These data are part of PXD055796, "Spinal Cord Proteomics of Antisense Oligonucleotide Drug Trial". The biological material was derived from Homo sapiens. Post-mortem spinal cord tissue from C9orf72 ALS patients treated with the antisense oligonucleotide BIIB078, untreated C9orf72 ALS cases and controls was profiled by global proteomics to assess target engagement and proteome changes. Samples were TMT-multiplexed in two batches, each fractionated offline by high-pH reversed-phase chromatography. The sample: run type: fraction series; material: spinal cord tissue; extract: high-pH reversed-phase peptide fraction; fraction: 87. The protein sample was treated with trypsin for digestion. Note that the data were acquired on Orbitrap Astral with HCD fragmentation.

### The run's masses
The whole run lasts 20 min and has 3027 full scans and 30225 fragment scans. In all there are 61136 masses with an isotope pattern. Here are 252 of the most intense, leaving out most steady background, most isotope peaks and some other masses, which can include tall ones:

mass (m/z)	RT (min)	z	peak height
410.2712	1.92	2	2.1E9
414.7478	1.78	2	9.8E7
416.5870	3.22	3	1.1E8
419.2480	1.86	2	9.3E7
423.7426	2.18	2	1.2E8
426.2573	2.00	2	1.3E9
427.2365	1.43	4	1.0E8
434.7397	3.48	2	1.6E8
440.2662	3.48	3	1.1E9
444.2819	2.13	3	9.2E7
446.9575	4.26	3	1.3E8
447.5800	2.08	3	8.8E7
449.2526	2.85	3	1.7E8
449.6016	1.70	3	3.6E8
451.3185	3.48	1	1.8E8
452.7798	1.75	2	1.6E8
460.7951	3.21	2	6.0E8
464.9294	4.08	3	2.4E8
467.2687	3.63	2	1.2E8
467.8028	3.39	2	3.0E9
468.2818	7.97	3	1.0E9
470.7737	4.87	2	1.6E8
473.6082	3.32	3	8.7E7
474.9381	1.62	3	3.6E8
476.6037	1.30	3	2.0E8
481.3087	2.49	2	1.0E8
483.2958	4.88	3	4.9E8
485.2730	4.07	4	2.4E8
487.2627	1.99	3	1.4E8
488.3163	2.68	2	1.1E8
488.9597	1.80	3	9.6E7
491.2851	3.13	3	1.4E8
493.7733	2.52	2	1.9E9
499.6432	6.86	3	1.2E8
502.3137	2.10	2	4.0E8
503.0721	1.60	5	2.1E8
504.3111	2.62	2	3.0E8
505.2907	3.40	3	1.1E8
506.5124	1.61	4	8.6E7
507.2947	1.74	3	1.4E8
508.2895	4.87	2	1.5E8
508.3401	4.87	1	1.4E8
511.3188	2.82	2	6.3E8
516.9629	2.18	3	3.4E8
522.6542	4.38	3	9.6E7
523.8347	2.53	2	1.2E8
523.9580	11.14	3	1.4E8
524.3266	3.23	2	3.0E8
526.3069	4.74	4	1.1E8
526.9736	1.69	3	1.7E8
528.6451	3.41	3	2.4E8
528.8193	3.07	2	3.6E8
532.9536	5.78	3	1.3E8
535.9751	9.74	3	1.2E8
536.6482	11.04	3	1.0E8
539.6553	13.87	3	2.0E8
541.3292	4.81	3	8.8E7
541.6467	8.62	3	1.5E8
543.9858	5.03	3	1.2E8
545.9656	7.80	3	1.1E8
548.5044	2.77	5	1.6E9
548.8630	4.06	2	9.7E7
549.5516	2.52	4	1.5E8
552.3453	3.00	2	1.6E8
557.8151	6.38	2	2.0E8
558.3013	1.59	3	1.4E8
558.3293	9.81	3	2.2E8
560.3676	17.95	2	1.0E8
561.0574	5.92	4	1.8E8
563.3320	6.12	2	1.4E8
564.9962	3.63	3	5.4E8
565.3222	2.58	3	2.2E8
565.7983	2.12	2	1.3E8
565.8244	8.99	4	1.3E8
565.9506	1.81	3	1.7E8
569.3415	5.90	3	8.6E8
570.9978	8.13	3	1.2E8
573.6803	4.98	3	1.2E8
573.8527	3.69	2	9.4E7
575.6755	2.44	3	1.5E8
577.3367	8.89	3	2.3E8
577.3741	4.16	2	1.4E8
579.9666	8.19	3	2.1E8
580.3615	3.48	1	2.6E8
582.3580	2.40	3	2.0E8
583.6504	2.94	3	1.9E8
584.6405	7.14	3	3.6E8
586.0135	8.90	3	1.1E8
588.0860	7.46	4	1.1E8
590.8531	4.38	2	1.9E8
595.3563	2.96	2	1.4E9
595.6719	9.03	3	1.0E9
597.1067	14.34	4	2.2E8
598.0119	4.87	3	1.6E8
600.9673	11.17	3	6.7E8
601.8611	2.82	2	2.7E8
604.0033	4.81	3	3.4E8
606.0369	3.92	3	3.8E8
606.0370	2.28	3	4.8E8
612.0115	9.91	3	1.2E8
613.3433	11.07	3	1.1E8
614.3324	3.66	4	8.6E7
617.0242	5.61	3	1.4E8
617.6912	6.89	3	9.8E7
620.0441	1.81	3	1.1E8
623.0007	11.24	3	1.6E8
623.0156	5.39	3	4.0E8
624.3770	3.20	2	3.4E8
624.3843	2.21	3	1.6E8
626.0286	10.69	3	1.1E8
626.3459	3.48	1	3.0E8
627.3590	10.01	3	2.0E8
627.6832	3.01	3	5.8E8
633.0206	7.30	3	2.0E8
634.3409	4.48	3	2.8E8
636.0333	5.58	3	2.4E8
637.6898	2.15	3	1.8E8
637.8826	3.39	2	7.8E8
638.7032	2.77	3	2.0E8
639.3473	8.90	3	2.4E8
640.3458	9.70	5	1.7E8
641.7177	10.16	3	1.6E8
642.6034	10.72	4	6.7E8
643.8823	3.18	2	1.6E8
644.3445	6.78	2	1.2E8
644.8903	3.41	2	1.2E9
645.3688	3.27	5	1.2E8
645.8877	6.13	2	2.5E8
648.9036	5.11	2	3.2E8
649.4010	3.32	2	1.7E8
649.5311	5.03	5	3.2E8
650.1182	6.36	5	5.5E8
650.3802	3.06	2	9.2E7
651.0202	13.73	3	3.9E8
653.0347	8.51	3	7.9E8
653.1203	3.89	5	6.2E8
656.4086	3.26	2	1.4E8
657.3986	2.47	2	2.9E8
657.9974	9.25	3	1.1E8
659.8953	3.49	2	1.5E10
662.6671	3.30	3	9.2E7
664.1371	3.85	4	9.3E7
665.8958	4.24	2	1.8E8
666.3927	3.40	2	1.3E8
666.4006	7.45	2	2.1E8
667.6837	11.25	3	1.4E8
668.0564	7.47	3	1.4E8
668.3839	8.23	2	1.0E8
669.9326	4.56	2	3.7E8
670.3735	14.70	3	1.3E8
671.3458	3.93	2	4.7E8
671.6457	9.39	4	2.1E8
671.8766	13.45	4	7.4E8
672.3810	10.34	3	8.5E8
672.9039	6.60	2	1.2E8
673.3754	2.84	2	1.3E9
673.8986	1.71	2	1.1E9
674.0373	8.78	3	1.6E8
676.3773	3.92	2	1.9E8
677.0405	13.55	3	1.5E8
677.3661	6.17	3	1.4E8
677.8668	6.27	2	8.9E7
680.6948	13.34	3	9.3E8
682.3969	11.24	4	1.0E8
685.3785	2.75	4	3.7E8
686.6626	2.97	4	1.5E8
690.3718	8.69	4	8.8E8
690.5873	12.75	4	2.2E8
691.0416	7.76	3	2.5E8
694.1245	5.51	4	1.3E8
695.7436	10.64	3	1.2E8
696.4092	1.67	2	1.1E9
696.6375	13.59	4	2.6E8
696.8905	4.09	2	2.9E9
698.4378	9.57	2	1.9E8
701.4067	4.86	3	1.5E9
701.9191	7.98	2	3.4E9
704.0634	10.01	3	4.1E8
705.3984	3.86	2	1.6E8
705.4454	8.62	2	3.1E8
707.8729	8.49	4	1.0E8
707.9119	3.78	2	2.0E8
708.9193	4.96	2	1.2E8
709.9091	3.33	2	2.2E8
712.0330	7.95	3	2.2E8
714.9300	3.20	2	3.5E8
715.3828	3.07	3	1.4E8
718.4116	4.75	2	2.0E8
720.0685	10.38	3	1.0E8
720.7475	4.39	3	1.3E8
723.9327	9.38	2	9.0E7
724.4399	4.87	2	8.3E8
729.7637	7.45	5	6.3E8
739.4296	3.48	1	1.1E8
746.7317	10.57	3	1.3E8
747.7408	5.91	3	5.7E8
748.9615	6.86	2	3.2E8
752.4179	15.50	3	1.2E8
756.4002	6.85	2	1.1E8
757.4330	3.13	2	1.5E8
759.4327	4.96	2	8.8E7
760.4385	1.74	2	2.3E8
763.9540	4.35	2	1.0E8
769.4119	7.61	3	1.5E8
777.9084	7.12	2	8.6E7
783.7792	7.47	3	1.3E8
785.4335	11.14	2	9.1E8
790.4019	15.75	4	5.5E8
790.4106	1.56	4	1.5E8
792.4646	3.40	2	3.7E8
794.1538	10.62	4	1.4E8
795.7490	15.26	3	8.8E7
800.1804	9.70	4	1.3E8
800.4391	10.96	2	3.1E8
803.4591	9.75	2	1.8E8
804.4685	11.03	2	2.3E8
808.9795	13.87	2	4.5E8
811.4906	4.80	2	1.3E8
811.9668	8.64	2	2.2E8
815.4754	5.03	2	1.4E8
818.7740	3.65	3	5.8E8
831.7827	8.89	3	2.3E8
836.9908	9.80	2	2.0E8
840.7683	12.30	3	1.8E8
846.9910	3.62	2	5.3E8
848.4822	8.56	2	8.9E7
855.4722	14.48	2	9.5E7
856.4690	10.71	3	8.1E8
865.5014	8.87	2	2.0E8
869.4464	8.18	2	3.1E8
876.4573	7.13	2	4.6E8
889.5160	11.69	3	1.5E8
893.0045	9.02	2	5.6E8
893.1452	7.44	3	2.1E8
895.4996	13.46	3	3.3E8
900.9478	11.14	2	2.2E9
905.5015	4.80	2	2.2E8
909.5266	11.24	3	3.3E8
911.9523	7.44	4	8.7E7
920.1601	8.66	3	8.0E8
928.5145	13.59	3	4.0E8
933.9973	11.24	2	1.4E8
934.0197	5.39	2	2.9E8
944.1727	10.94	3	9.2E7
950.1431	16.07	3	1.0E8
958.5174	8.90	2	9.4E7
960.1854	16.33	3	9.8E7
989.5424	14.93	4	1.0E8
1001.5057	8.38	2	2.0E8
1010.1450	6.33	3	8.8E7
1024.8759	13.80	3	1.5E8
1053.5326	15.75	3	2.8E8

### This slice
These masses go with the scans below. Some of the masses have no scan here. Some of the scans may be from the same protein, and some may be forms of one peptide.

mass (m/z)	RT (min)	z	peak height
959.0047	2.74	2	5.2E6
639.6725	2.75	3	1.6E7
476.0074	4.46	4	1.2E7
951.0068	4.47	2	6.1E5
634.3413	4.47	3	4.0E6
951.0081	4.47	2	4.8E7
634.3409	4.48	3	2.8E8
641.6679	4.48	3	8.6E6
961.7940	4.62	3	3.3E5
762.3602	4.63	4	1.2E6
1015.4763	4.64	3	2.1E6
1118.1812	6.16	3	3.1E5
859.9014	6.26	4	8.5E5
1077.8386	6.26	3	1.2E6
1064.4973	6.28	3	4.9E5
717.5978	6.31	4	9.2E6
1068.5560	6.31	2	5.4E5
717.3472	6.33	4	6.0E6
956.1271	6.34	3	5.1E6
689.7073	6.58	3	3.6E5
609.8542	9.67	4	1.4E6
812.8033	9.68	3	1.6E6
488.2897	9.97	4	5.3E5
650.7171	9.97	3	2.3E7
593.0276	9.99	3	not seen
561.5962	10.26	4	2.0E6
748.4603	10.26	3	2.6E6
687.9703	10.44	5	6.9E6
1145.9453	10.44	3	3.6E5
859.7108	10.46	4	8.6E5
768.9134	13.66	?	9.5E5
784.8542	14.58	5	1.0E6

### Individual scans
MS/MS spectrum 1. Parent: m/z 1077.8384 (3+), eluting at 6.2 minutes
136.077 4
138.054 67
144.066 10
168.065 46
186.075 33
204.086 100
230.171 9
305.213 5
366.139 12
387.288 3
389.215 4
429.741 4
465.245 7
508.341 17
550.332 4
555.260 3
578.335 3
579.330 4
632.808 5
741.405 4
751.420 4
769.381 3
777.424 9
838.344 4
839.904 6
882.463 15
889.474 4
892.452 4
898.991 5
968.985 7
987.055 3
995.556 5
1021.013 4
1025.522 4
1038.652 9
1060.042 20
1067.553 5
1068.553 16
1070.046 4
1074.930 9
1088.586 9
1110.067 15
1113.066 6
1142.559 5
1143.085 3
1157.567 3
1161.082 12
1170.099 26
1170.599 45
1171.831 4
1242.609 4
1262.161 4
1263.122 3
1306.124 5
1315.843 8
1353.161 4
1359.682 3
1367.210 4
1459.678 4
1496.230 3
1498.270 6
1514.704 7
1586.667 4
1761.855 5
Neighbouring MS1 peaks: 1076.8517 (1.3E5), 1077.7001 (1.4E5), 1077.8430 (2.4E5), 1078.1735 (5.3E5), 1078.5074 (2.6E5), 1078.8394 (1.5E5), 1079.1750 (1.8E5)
Match: (tmtpro)-C(cam)IQAN(HexNAc3Hex3)YSLMENGK(tmtpro) - 0.90
Source protein: Apolipoprotein D (APOD, P05090)
Interpreted peaks: 136.077: Y immonium | 138.054: oxonium HexNAc fragment | 144.066: oxonium HexNAc fragment | 168.065: oxonium HexNAc-2H2O | 186.075: oxonium HexNAc-H2O | 204.086: oxonium HexNAc | 305.213: whole tag | 366.139: oxonium HexHexNAc | 465.245: b1 | 508.341: y2 | 550.332: a2 | 578.335: b2 | 751.420: y4 | 777.424: b4 | 882.463: y5 | 995.556: y6 | 1068.553: Y0^2 | 1170.099: Y1^2 | 1170.599: Y1^2 M+1 | 1359.682: y9 | 1514.704: b10

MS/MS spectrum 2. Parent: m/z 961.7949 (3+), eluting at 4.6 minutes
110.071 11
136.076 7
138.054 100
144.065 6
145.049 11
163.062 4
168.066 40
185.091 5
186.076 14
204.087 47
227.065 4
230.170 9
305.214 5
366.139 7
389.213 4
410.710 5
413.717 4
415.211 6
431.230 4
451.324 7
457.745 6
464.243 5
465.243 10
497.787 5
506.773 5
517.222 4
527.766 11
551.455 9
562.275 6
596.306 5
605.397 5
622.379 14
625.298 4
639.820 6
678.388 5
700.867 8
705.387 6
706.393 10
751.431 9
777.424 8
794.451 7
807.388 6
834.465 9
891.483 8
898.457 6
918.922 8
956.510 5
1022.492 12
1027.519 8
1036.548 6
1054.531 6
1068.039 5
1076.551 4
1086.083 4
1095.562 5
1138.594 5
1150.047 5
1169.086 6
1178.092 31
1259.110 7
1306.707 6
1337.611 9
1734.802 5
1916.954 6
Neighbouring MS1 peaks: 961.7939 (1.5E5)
Match: (tmtpro)-C(cam)IQAN(HexNAc2Hex2)YSLM(ox)ENGK(tmtpro) with an M+1 precursor - 0.90
Source protein: Apolipoprotein D (APOD, P05090)
Interpreted peaks: 136.076: Y immonium | 138.054: oxonium HexNAc fragment | 144.065: oxonium HexNAc fragment | 168.066: oxonium HexNAc-2H2O | 186.076: oxonium HexNAc-H2O | 204.087: oxonium HexNAc | 305.214: whole tag | 366.139: oxonium HexHexNAc | 451.324: y1 | 465.243: b1 | 622.379: y3 | 678.388: a3 | 706.393: b3 | 751.431: y4 | 777.424: b4 | 834.465: y5-CH4SO | 891.483: b5 | 898.457: y5 | 1054.531: b6 | 1076.551: Y0^2 | 1178.092: Y1^2

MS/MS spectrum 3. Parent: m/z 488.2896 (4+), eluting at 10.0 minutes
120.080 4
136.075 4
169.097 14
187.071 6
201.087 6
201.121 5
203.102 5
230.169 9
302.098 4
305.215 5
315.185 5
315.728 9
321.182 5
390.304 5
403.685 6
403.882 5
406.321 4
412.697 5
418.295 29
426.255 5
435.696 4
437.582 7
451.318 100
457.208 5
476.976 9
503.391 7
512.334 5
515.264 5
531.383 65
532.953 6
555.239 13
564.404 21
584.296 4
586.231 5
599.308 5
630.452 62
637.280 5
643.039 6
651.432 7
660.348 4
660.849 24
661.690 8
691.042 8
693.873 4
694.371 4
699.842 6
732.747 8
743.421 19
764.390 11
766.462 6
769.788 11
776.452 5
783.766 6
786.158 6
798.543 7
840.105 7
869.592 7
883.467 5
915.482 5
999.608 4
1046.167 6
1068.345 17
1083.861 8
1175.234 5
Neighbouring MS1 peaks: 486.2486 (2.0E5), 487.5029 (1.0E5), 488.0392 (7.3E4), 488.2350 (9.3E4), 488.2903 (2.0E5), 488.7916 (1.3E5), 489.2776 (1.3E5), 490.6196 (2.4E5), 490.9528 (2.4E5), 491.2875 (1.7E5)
Match: (tmtpro)-LLVPAAEGEDSLK(tmtpro) - 0.99
Source protein: KH domain-containing RNA-binding protein QKI (QKI, Q96PU8)
Interpreted peaks: 169.097: int PA | 187.071: int EG | 201.087: int AE | 201.121: int SL | 302.098: int GED | 305.215: whole tag | 390.304: a1 | 418.295: b1 | 451.318: y1 | 503.391: a2 | 531.383: b2 | 555.239: int PAAEGE | 564.404: y2 | 630.452: b3 | 651.432: y3 | 660.849: y10^2 | 766.462: y4 | 798.543: b5 | 869.592: b6

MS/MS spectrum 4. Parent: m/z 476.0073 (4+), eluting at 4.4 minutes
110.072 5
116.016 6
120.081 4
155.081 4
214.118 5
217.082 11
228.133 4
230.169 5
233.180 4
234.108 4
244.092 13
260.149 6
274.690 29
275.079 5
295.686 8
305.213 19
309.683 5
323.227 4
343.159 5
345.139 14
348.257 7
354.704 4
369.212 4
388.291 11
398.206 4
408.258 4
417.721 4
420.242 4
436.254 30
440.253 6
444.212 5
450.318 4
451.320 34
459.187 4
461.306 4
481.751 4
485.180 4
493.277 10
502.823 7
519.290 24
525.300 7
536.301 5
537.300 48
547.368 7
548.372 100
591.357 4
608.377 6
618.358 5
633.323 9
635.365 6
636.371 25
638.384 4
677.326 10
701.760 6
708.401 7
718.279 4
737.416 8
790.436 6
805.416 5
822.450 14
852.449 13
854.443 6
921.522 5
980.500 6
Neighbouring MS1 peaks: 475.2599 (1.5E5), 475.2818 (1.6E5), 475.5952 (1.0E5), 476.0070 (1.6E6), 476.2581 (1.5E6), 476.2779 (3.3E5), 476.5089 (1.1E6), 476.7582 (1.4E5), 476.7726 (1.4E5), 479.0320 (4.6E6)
Match: (tmtpro)-MTVTDQVNC(cam)PK(tmtpro) - 0.99
Source protein: Apolipoprotein D (APOD, P05090)
Interpreted peaks: 214.118: int VN | 217.082: int TD | 228.133: int QV | 244.092: int DQ | 274.690: y2^2 | 275.079: int NC(cam) | 305.213: whole tag | 343.159: int DQV | 345.139: int TDQ | 354.704: y3^2 | 408.258: a1 | 436.254: b1 | 444.212: int VTDQ | 451.320: y1 | 519.290: b2-H2O | 537.300: b2 | 548.372: y2 | 608.377: a3 | 618.358: b3-H2O | 633.323: y8^2 | 636.371: b3 | 708.401: y3 | 737.416: b4 | 805.416: y4-NH3 | 822.450: y4 | 852.449: b5 | 921.522: y5 | 980.500: b6

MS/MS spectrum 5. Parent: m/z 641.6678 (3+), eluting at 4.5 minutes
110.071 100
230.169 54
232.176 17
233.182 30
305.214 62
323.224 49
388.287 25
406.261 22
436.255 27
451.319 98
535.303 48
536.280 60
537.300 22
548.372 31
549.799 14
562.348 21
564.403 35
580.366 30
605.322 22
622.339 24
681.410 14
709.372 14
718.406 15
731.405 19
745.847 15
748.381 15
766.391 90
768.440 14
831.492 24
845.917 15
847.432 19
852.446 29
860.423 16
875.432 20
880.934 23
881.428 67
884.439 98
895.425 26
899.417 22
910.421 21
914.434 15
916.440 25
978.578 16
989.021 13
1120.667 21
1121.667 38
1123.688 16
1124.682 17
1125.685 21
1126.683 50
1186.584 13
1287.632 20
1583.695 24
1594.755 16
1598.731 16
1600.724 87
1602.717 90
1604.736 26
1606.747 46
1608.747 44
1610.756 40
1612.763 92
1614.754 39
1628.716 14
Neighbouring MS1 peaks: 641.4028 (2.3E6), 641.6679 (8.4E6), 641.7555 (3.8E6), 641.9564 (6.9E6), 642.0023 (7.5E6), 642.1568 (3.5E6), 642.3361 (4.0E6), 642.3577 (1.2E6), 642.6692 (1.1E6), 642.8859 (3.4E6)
Match: none found

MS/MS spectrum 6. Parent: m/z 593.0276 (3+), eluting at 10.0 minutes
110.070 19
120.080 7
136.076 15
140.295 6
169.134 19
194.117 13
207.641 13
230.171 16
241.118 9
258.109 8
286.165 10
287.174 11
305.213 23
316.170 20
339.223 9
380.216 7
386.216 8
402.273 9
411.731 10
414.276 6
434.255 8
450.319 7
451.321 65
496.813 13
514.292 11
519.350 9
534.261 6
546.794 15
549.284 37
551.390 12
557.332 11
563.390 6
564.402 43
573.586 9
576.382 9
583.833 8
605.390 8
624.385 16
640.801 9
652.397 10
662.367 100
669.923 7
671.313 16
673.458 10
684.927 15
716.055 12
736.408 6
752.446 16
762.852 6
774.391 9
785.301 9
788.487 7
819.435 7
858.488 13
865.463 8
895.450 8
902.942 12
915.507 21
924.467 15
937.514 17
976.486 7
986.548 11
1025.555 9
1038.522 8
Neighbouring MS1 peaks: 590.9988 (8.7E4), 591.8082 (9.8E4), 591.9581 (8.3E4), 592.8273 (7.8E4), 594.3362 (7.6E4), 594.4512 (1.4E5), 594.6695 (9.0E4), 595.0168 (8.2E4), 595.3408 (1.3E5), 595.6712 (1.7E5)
Match: (tmtpro)-EDLPVGANILK(tmtpro) - 0.99
Source protein: Protocadherin Fat 3 (FAT3, Q8TDW7)
Interpreted peaks: 305.213: whole tag | 434.255: b1 | 451.321: y1 | 549.284: b2 | 564.402: y2 | 662.367: b3 | 858.488: b5 | 915.507: b6 | 986.548: b7

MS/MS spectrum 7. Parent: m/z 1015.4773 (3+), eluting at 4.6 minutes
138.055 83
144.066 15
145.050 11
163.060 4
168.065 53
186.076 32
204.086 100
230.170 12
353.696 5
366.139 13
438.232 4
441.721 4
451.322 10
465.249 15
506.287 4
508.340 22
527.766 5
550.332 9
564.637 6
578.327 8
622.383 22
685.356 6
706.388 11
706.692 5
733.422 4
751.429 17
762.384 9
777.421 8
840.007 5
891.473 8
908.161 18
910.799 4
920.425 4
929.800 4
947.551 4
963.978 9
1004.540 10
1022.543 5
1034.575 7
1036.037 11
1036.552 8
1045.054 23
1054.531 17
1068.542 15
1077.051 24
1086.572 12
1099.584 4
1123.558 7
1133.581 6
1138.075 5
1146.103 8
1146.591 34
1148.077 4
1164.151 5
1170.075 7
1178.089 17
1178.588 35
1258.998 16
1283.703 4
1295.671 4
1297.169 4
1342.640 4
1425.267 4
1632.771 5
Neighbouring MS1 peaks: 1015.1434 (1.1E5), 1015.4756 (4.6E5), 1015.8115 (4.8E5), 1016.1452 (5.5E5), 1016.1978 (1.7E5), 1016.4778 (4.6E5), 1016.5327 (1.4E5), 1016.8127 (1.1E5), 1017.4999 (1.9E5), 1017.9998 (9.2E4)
Match: none found

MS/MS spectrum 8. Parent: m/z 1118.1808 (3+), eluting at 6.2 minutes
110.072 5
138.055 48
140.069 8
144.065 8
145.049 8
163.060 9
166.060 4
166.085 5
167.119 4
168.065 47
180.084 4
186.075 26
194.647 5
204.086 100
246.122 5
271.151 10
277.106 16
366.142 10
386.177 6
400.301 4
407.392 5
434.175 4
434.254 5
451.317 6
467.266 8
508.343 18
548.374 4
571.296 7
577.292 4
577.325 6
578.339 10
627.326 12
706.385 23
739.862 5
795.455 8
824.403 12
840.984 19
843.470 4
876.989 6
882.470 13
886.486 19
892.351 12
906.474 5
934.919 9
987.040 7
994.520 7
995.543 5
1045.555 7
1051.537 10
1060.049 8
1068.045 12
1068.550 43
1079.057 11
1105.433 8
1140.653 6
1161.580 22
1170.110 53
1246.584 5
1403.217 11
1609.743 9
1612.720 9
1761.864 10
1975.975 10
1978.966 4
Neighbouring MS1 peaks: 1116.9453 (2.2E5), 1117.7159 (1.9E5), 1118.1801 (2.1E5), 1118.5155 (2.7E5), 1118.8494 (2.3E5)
Match: (tmtpro)-C(cam)IQAN(HexNAc2Hex5)YSLMENGK(tmtpro) - 0.90
Source protein: Apolipoprotein D (APOD, P05090)
Interpreted peaks: 138.055: oxonium HexNAc fragment | 144.065: oxonium HexNAc fragment | 168.065: oxonium HexNAc-2H2O | 186.075: oxonium HexNAc-H2O | 204.086: oxonium HexNAc | 366.142: oxonium HexHexNAc | 451.317: y1 | 508.343: y2 | 578.339: b2 | 706.385: b3 | 882.470: y5 | 995.543: y6 | 1068.550: Y0^2 | 1170.110: Y1^2

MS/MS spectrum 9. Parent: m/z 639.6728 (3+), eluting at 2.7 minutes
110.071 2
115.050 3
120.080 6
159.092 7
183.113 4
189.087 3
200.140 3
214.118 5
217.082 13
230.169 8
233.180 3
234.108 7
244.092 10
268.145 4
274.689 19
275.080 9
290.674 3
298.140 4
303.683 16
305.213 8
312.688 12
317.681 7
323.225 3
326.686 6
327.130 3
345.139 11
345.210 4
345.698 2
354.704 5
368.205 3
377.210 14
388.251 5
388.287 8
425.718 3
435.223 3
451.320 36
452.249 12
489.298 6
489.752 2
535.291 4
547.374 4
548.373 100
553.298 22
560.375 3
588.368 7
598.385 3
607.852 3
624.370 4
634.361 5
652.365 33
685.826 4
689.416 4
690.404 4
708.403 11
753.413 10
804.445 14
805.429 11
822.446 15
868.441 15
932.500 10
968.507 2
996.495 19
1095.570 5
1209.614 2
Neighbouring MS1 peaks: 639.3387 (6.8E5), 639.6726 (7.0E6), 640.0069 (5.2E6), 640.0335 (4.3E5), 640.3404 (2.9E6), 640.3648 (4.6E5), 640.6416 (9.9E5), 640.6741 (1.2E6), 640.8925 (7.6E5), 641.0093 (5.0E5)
Against scan 4, this peptide measures about 16.00 Da heavier. Shared peaks include scan 4's y1, y2, y2^2, y3, y3^2 and y4. Shifted by that mass: that scan's b1 to 452.249, b2 to 553.298, b3 to 652.365, b4 to 753.413, b5 to 868.441.
Match: (tmtpro)-M(ox)TVTDQVNC(cam)PK(tmtpro) - 0.99
Source protein: Apolipoprotein D (APOD, P05090)
Interpreted peaks: 189.087: int TD-CO | 214.118: int VN | 217.082: int TD | 244.092: int DQ | 274.689: y2^2 | 275.080: int NC(cam) | 305.213: whole tag | 327.130: int TDQ-H2O | 345.139: int TDQ | 354.704: y3^2 | 451.320: y1 | 452.249: b1 | 489.298: b2-CH4SO | 535.291: b2-H2O | 548.373: y2 | 553.298: b2 | 588.368: b3-CH4SO | 624.370: a3 | 634.361: b3-H2O | 652.365: b3 | 689.416: b4-CH4SO | 708.403: y3 | 753.413: b4 | 804.445: b5-CH4SO | 822.446: y4 | 868.441: b5 | 932.500: b6-CH4SO | 968.507: a6 | 996.495: b6 | 1095.570: b7 | 1209.614: b8

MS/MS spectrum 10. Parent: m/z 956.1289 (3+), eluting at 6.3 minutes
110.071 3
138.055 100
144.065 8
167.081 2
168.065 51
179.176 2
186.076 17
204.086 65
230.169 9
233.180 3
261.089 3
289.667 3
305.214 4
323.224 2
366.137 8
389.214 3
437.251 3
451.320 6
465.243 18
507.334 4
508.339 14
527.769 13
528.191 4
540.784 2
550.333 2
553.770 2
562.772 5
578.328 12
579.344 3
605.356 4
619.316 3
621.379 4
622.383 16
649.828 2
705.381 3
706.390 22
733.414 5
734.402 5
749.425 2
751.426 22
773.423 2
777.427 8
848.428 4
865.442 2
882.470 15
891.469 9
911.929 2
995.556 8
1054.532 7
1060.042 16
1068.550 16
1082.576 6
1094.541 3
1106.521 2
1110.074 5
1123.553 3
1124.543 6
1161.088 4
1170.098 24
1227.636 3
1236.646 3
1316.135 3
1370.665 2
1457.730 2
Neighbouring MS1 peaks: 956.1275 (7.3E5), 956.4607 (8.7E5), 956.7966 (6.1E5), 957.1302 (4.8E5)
Match: (tmtpro)-C(cam)IQAN(HexNAc2Hex2)YSLMENGK(tmtpro) - 0.90
Source protein: Apolipoprotein D (APOD, P05090)
Interpreted peaks: 138.055: oxonium HexNAc fragment | 144.065: oxonium HexNAc fragment | 168.065: oxonium HexNAc-2H2O | 186.076: oxonium HexNAc-H2O | 204.086: oxonium HexNAc | 261.089: int ME | 305.214: whole tag | 366.137: oxonium HexHexNAc | 437.251: a1 | 451.320: y1 | 465.243: b1 | 508.339: y2 | 528.191: oxonium Hex2HexNAc | 550.333: a2 | 578.328: b2 | 605.356: y3-NH3 | 622.383: y3 | 706.390: b3 | 733.414: y4-H2O | 734.402: y4-NH3 | 749.425: a4 | 751.426: y4 | 777.427: b4 | 865.442: y5-NH3 | 882.470: y5 | 891.469: b5 | 995.556: y6 | 1054.532: b6 | 1068.550: Y0^2 | 1082.576: y7 | 1123.553: b7-H2O | 1124.543: b7-NH3 | 1170.098: Y1^2 | 1227.636: y8-H2O | 1236.646: b8-H2O

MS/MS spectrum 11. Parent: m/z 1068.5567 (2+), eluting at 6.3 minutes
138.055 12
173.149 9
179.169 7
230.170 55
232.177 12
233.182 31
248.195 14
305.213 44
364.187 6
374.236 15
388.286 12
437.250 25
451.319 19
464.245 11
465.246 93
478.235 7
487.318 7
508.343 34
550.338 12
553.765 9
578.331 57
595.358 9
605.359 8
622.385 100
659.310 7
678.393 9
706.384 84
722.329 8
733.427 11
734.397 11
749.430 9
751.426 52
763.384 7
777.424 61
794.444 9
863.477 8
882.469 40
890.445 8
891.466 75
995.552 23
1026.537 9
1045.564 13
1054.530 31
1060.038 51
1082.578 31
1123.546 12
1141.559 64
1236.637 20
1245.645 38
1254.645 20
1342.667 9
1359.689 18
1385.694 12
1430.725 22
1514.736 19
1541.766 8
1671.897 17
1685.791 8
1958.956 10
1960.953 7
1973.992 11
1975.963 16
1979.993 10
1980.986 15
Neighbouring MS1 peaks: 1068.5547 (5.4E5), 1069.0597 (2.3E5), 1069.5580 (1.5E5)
Match: (tmtpro)-C(cam)IQANYSLMENGK(tmtpro) - 0.99
Source protein: Apolipoprotein D (APOD, P05090)
Interpreted peaks: 305.213: whole tag | 364.187: int YSL | 437.250: a1 | 451.319: y1 | 465.246: b1 | 508.343: y2 | 550.338: a2 | 578.331: b2 | 605.359: y3-NH3 | 622.385: y3 | 678.393: a3 | 706.384: b3 | 734.397: y4-NH3 | 749.430: a4 | 751.426: y4 | 777.424: b4 | 863.477: a5 | 882.469: y5 | 891.466: b5 | 995.552: y6 | 1026.537: a6 | 1054.530: b6 | 1060.038: prec-NH3^2 | 1082.578: y7 | 1123.546: b7-H2O | 1141.559: b7 | 1236.637: b8-H2O | 1245.645: y8 | 1254.645: b8 | 1342.667: y9-NH3 | 1359.689: y9 | 1385.694: b9 | 1430.725: y10 | 1514.736: b10 | 1541.766: y11-NH3 | 1685.791: b12

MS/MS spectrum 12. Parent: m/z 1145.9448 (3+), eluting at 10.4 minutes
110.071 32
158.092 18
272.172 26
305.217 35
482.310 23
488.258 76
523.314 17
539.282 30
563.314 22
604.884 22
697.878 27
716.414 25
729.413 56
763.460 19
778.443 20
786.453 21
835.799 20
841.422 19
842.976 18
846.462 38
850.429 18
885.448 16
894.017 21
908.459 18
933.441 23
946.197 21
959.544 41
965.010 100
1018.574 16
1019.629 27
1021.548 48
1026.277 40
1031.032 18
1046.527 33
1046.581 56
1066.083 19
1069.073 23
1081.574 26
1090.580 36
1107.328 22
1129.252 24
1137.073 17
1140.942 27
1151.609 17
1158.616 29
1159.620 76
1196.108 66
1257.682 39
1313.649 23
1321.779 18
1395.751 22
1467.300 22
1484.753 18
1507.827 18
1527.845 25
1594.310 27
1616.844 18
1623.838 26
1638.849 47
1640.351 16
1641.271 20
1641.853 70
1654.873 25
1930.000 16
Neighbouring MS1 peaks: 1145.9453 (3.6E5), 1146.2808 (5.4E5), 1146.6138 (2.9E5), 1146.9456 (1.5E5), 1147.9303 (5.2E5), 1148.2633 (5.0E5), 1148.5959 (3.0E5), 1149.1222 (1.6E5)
Match: (tmtpro)-GK(tmtpro)PNWEHLNEDLHVLITVEDAQNR - 0.90
Source protein: KH domain-containing RNA-binding protein QKI (QKI, Q96PU8)
Interpreted peaks: 110.071: H immonium | 158.092: y1-NH3 | 305.217: whole tag | 488.258: y4 | 697.878: y12^2 | 729.413: b7^2 | 842.976: b9^2 | 965.010: b11^2 | 1021.548: b12^2 | 1081.574: b13-NH3^2 | 1158.616: y10 | 1257.682: y11 | 1507.827: y13

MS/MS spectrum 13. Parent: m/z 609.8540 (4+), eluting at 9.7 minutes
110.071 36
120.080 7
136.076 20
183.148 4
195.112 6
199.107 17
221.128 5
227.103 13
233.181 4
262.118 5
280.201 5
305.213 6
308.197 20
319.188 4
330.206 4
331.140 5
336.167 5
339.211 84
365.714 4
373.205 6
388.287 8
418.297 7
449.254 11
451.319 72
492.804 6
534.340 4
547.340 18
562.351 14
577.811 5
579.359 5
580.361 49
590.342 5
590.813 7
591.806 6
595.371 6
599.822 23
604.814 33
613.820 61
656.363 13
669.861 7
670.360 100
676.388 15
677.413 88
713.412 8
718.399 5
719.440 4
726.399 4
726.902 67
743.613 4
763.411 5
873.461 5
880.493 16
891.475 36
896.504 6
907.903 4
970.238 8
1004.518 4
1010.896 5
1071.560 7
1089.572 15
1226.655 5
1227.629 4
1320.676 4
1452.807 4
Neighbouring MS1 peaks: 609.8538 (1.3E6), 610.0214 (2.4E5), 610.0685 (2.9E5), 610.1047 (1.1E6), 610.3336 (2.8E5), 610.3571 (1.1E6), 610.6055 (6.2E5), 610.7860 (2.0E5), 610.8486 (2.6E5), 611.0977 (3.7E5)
Match: (tmtpro)-LEESQPTHLIPPLPEK(tmtpro) - 0.99
Source protein: Sorting nexin-30 (SNX30, Q5VWJ9)
Interpreted peaks: 110.071: H immonium | 195.112: int PP | 199.107: int PT | 227.103: int PE | 305.213: whole tag | 308.197: int IPP | 330.206: y3-H2O^2 | 336.167: int PTH | 339.211: y3^2 | 418.297: b1 | 451.319: y1 | 492.804: y6^2 | 547.340: b2 | 562.351: y2-H2O | 580.361: y2 | 604.814: b8-H2O^2 | 613.820: b8^2 | 670.360: b9^2 | 676.388: b3 | 677.413: y3 | 726.902: b10^2 | 763.411: b4 | 873.461: b5-H2O | 880.493: b13^2 | 891.475: b5 | 1071.560: b7-H2O | 1089.572: b7 | 1452.807: b10

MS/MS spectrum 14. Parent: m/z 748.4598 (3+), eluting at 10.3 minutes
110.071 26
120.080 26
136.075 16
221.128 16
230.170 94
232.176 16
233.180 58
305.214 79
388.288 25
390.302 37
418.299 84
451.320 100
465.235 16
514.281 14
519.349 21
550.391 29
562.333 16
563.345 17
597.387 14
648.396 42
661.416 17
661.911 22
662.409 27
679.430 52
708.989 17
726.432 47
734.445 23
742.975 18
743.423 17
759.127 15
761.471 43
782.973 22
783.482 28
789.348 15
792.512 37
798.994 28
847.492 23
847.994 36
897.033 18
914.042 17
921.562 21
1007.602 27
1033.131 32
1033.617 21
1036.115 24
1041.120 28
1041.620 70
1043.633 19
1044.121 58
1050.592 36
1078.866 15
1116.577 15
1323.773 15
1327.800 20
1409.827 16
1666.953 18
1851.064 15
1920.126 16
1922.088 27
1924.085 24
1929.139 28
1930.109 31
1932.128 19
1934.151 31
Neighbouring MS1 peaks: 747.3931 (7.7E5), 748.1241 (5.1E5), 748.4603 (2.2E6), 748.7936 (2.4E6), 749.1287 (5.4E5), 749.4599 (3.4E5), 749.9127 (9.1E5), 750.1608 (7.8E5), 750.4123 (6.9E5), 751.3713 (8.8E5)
Match: (tmtpro)-ITELK(tmtpro)EEIEVK(tmtpro) - 0.99
Source protein: Prefoldin subunit 4 (PFDN4, Q9NQP4)
Interpreted peaks: 305.214: whole tag | 390.302: a1 | 418.299: b1 | 451.320: y1 | 519.349: b2 | 550.391: y2 | 597.387: b5^2 | 648.396: b3 | 661.416: y3-H2O | 661.911: b6^2 | 662.409: y3-NH3 | 679.430: y3 | 726.432: b7^2 | 761.471: b4 | 782.973: b8^2 | 783.482: b8^2 M+1 | 792.512: y4 | 847.492: b9^2 | 847.994: b9^2 M+1 | 897.033: b10^2 | 921.562: y5 | 1050.592: y6

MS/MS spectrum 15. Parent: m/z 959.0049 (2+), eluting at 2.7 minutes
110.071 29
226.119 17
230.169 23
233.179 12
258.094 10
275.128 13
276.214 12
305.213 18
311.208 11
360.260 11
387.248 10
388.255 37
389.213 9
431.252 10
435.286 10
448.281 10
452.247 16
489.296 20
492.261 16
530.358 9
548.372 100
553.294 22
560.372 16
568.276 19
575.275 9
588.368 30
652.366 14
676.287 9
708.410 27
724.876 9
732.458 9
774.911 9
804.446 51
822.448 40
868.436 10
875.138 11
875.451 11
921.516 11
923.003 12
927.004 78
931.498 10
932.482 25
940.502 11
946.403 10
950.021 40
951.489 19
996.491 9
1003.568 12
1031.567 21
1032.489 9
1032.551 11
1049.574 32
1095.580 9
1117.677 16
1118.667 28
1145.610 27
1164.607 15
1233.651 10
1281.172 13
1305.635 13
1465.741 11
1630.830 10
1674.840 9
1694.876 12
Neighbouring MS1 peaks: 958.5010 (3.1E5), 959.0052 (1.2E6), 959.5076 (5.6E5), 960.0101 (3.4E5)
The same neutral mass as scan 9, in a different charge state and at about the same time. Recurring here: scan 9's b2, b3, b5, b6, b7, y2, y3 and y4.
Match: (tmtpro)-M(ox)TVTDQVNC(cam)PK(tmtpro) - 0.99
Source protein: Apolipoprotein D (APOD, P05090)
Interpreted peaks: 305.213: whole tag | 452.247: b1 | 489.296: b2-CH4SO | 530.358: y2-H2O | 548.372: y2 | 553.294: b2 | 588.368: b3-CH4SO | 652.366: b3 | 708.410: y3 | 724.876: y10-NH3^2 | 804.446: b5-CH4SO | 822.448: y4 | 868.436: b5 | 921.516: y5 | 927.004: prec-CH4SO^2 | 950.021: prec-H2O^2 | 996.491: b6 | 1031.567: b7-CH4SO | 1032.551: y6-NH3 | 1049.574: y6 | 1095.580: b7 | 1145.610: b8-CH4SO | 1164.607: y7 | 1305.635: b9-CH4SO | 1465.741: y10

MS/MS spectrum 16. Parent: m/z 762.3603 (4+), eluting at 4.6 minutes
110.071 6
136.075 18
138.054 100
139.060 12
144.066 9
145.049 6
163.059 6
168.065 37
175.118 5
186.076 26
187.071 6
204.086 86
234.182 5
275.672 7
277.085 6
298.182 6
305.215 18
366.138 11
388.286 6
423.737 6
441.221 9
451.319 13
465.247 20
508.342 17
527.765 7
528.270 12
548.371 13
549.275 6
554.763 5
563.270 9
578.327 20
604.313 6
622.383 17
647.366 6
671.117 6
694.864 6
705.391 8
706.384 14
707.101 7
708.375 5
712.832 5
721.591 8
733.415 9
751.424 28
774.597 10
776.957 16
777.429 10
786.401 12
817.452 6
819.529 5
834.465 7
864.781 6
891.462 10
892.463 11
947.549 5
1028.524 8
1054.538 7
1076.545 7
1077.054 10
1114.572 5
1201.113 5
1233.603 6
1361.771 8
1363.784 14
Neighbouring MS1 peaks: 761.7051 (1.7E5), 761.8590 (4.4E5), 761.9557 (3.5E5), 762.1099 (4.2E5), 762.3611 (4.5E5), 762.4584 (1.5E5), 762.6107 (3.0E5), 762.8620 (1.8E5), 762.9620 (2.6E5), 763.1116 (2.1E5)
Match: no peptide assigned

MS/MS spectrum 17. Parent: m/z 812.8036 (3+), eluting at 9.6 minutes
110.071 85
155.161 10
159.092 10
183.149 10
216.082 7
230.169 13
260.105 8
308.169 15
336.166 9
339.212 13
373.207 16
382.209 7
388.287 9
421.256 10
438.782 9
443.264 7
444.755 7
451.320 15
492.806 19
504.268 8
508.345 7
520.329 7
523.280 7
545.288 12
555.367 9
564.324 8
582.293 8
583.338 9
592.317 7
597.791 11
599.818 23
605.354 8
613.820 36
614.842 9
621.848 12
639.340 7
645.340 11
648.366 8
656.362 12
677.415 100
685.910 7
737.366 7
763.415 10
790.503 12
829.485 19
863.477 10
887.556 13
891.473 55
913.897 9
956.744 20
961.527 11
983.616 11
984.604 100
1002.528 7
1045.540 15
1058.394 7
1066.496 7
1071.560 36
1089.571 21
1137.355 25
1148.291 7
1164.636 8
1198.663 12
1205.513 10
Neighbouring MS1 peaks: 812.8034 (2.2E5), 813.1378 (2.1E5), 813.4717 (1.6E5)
Same neutral mass as scan 13, in a different charge state and at about the same time. The peaks in common include scan 13's b4, b5, b7, b8^2, y1, y3, y3^2 and y6^2.
Match: (tmtpro)-LEESQPTHLIPPLPEK(tmtpro) - 0.99
Source protein: Sorting nexin-30 (SNX30, Q5VWJ9)
Interpreted peaks: 110.071: H immonium | 336.166: int PTH | 339.212: y3^2 | 451.320: y1 | 492.806: y6^2 | 613.820: b8^2 | 677.415: y3 | 763.415: b4 | 790.503: y4 | 863.477: a5 | 887.556: y5 | 891.473: b5 | 984.604: y6 | 1071.560: b7-H2O | 1089.571: b7

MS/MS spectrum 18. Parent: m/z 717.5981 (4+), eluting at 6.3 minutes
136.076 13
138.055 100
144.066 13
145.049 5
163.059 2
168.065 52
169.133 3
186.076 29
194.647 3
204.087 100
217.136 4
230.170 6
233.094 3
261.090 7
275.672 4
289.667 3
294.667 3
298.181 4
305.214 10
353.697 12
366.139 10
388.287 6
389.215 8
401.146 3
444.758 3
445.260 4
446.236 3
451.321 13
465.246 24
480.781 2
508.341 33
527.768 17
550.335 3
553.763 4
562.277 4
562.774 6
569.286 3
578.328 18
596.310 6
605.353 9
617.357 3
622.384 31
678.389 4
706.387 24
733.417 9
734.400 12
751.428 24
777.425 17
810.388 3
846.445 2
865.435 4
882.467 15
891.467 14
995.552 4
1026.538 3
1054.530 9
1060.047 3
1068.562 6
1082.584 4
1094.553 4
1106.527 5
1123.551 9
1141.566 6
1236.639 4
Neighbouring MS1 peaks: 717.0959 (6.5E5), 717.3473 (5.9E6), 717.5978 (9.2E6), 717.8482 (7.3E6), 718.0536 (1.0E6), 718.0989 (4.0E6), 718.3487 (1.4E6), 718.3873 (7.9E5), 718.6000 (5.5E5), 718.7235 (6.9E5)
Match: unidentified

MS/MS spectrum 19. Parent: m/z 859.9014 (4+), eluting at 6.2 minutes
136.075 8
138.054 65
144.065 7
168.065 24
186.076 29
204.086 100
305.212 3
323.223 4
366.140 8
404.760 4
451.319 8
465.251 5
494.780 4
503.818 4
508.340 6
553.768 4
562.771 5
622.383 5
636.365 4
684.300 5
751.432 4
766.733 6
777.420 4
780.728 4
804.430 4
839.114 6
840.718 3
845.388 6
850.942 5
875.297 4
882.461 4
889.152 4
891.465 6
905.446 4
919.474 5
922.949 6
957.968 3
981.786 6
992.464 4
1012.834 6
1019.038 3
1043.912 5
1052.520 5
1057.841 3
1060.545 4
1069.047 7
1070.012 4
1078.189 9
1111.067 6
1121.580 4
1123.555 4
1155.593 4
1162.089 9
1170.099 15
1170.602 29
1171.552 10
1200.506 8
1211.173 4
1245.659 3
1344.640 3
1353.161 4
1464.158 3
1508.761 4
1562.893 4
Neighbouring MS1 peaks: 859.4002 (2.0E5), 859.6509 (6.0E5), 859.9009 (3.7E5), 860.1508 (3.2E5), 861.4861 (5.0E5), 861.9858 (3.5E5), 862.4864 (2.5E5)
Match: not identified

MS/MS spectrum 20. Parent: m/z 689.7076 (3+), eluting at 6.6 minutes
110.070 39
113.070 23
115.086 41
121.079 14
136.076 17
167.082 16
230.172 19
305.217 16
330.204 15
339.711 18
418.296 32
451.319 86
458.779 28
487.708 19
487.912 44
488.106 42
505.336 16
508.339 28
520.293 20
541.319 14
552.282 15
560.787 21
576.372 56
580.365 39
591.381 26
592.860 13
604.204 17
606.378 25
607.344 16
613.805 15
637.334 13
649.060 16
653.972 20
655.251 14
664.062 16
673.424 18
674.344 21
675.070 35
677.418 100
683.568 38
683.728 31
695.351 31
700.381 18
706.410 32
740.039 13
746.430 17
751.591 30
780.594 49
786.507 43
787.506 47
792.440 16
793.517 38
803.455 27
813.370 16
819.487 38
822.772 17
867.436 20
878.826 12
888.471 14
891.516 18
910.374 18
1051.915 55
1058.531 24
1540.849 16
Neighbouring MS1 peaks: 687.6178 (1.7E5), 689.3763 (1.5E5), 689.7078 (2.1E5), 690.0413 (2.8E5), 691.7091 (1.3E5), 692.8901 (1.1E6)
Match: (tmtpro)-LSAPLPSSC(cam)GDPEK(tmtpro) with an M+1 precursor - 0.99
Source protein: E3 ubiquitin-protein ligase RNF31 (RNF31, Q96EP0)
Interpreted peaks: 305.217: whole tag | 330.204: y3-H2O^2 | 418.296: b1 | 451.319: y1 | 505.336: b2 | 576.372: b3 | 580.365: y2 | 604.204: int PSSC(cam)GD | 673.424: b4 | 677.418: y3 | 786.507: b5 | 787.506: b5 M+1 | 792.440: y4

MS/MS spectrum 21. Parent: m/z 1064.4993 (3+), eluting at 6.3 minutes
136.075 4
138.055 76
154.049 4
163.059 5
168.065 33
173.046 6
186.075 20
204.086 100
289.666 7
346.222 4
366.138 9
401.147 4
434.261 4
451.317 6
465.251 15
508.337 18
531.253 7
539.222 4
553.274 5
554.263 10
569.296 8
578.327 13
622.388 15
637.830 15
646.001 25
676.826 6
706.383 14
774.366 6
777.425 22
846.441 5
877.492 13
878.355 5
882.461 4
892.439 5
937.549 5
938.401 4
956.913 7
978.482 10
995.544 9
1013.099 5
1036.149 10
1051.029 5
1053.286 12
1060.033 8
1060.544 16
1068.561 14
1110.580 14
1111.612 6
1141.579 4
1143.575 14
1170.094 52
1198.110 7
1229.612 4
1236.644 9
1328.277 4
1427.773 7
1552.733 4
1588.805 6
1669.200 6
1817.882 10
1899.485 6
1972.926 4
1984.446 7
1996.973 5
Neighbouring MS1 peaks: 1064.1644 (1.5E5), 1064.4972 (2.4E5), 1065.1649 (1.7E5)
Match: (tmtpro)-C(cam)IQAN(HexNAc2Hex4)YSLMENGK(tmtpro) with an M+1 precursor - 0.90
Source protein: Apolipoprotein D (APOD, P05090)
Interpreted peaks: 136.075: Y immonium | 138.055: oxonium HexNAc fragment | 168.065: oxonium HexNAc-2H2O | 186.075: oxonium HexNAc-H2O | 204.086: oxonium HexNAc | 366.138: oxonium HexHexNAc | 451.317: y1 | 465.251: b1 | 508.337: y2 | 578.327: b2 | 622.388: y3 | 706.383: b3 | 777.425: b4 | 882.461: y5 | 995.544: y6 | 1068.561: Y0^2 | 1141.579: b7 | 1170.094: Y1^2 | 1236.644: b8-H2O

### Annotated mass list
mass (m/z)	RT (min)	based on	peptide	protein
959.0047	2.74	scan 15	(tmtpro)-M(ox)TVTDQVNC(cam)PK(tmtpro)	APOD
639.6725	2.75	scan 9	(tmtpro)-M(ox)TVTDQVNC(cam)PK(tmtpro)	APOD
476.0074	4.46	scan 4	(tmtpro)-MTVTDQVNC(cam)PK(tmtpro)	APOD
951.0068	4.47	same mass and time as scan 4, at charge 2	(tmtpro)-MTVTDQVNC(cam)PK(tmtpro)	APOD
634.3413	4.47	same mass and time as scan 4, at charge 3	(tmtpro)-MTVTDQVNC(cam)PK(tmtpro)	APOD
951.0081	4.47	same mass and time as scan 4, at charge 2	(tmtpro)-MTVTDQVNC(cam)PK(tmtpro)	APOD
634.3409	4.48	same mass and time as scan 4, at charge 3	(tmtpro)-MTVTDQVNC(cam)PK(tmtpro)	APOD
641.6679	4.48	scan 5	not assigned	-
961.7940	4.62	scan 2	(tmtpro)-C(cam)IQAN(HexNAc2Hex2)YSLM(ox)ENGK(tmtpro) with an M+1 precursor	APOD
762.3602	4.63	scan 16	not assigned	-
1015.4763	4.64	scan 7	not assigned	-
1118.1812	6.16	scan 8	(tmtpro)-C(cam)IQAN(HexNAc2Hex5)YSLMENGK(tmtpro)	APOD
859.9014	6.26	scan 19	not assigned	-
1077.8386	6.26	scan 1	(tmtpro)-C(cam)IQAN(HexNAc3Hex3)YSLMENGK(tmtpro)	APOD
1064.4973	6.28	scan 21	(tmtpro)-C(cam)IQAN(HexNAc2Hex4)YSLMENGK(tmtpro) with an M+1 precursor	APOD
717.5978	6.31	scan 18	not assigned	-
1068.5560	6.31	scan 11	(tmtpro)-C(cam)IQANYSLMENGK(tmtpro)	APOD
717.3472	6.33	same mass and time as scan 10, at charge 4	(tmtpro)-C(cam)IQAN(HexNAc2Hex2)YSLMENGK(tmtpro)	APOD
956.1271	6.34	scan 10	(tmtpro)-C(cam)IQAN(HexNAc2Hex2)YSLMENGK(tmtpro)	APOD
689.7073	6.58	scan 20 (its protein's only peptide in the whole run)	(tmtpro)-LSAPLPSSC(cam)GDPEK(tmtpro) with an M+1 precursor	RNF31 (rests on one peptide)
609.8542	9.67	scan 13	(tmtpro)-LEESQPTHLIPPLPEK(tmtpro)	SNX30
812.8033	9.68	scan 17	(tmtpro)-LEESQPTHLIPPLPEK(tmtpro)	SNX30
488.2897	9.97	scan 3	(tmtpro)-LLVPAAEGEDSLK(tmtpro)	QKI
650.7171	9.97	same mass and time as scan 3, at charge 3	(tmtpro)-LLVPAAEGEDSLK(tmtpro)	QKI
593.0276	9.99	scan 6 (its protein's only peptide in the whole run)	(tmtpro)-EDLPVGANILK(tmtpro)	FAT3 (rests on one peptide)
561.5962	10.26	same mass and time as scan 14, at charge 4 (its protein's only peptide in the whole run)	(tmtpro)-ITELK(tmtpro)EEIEVK(tmtpro)	PFDN4 (rests on one peptide)
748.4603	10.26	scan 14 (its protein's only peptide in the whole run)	(tmtpro)-ITELK(tmtpro)EEIEVK(tmtpro)	PFDN4 (rests on one peptide)
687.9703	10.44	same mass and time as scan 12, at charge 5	(tmtpro)-GK(tmtpro)PNWEHLNEDLHVLITVEDAQNR	QKI
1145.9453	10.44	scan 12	(tmtpro)-GK(tmtpro)PNWEHLNEDLHVLITVEDAQNR	QKI
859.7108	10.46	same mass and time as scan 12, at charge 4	(tmtpro)-GK(tmtpro)PNWEHLNEDLHVLITVEDAQNR	QKI
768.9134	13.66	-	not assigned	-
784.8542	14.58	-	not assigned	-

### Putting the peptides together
- Scans 1, 2, 4, 8, 9, 10, 11, 15 and 21: 2 peptides of Apolipoprotein D (APOD, P05090). These scans cover residues 61-73 and 177-187 of its 189 residues.
- Scans 3 and 12: 2 peptides of KH domain-containing RNA-binding protein QKI (QKI, Q96PU8). These scans cover residues 140-163 and 178-190 of its 341 residues.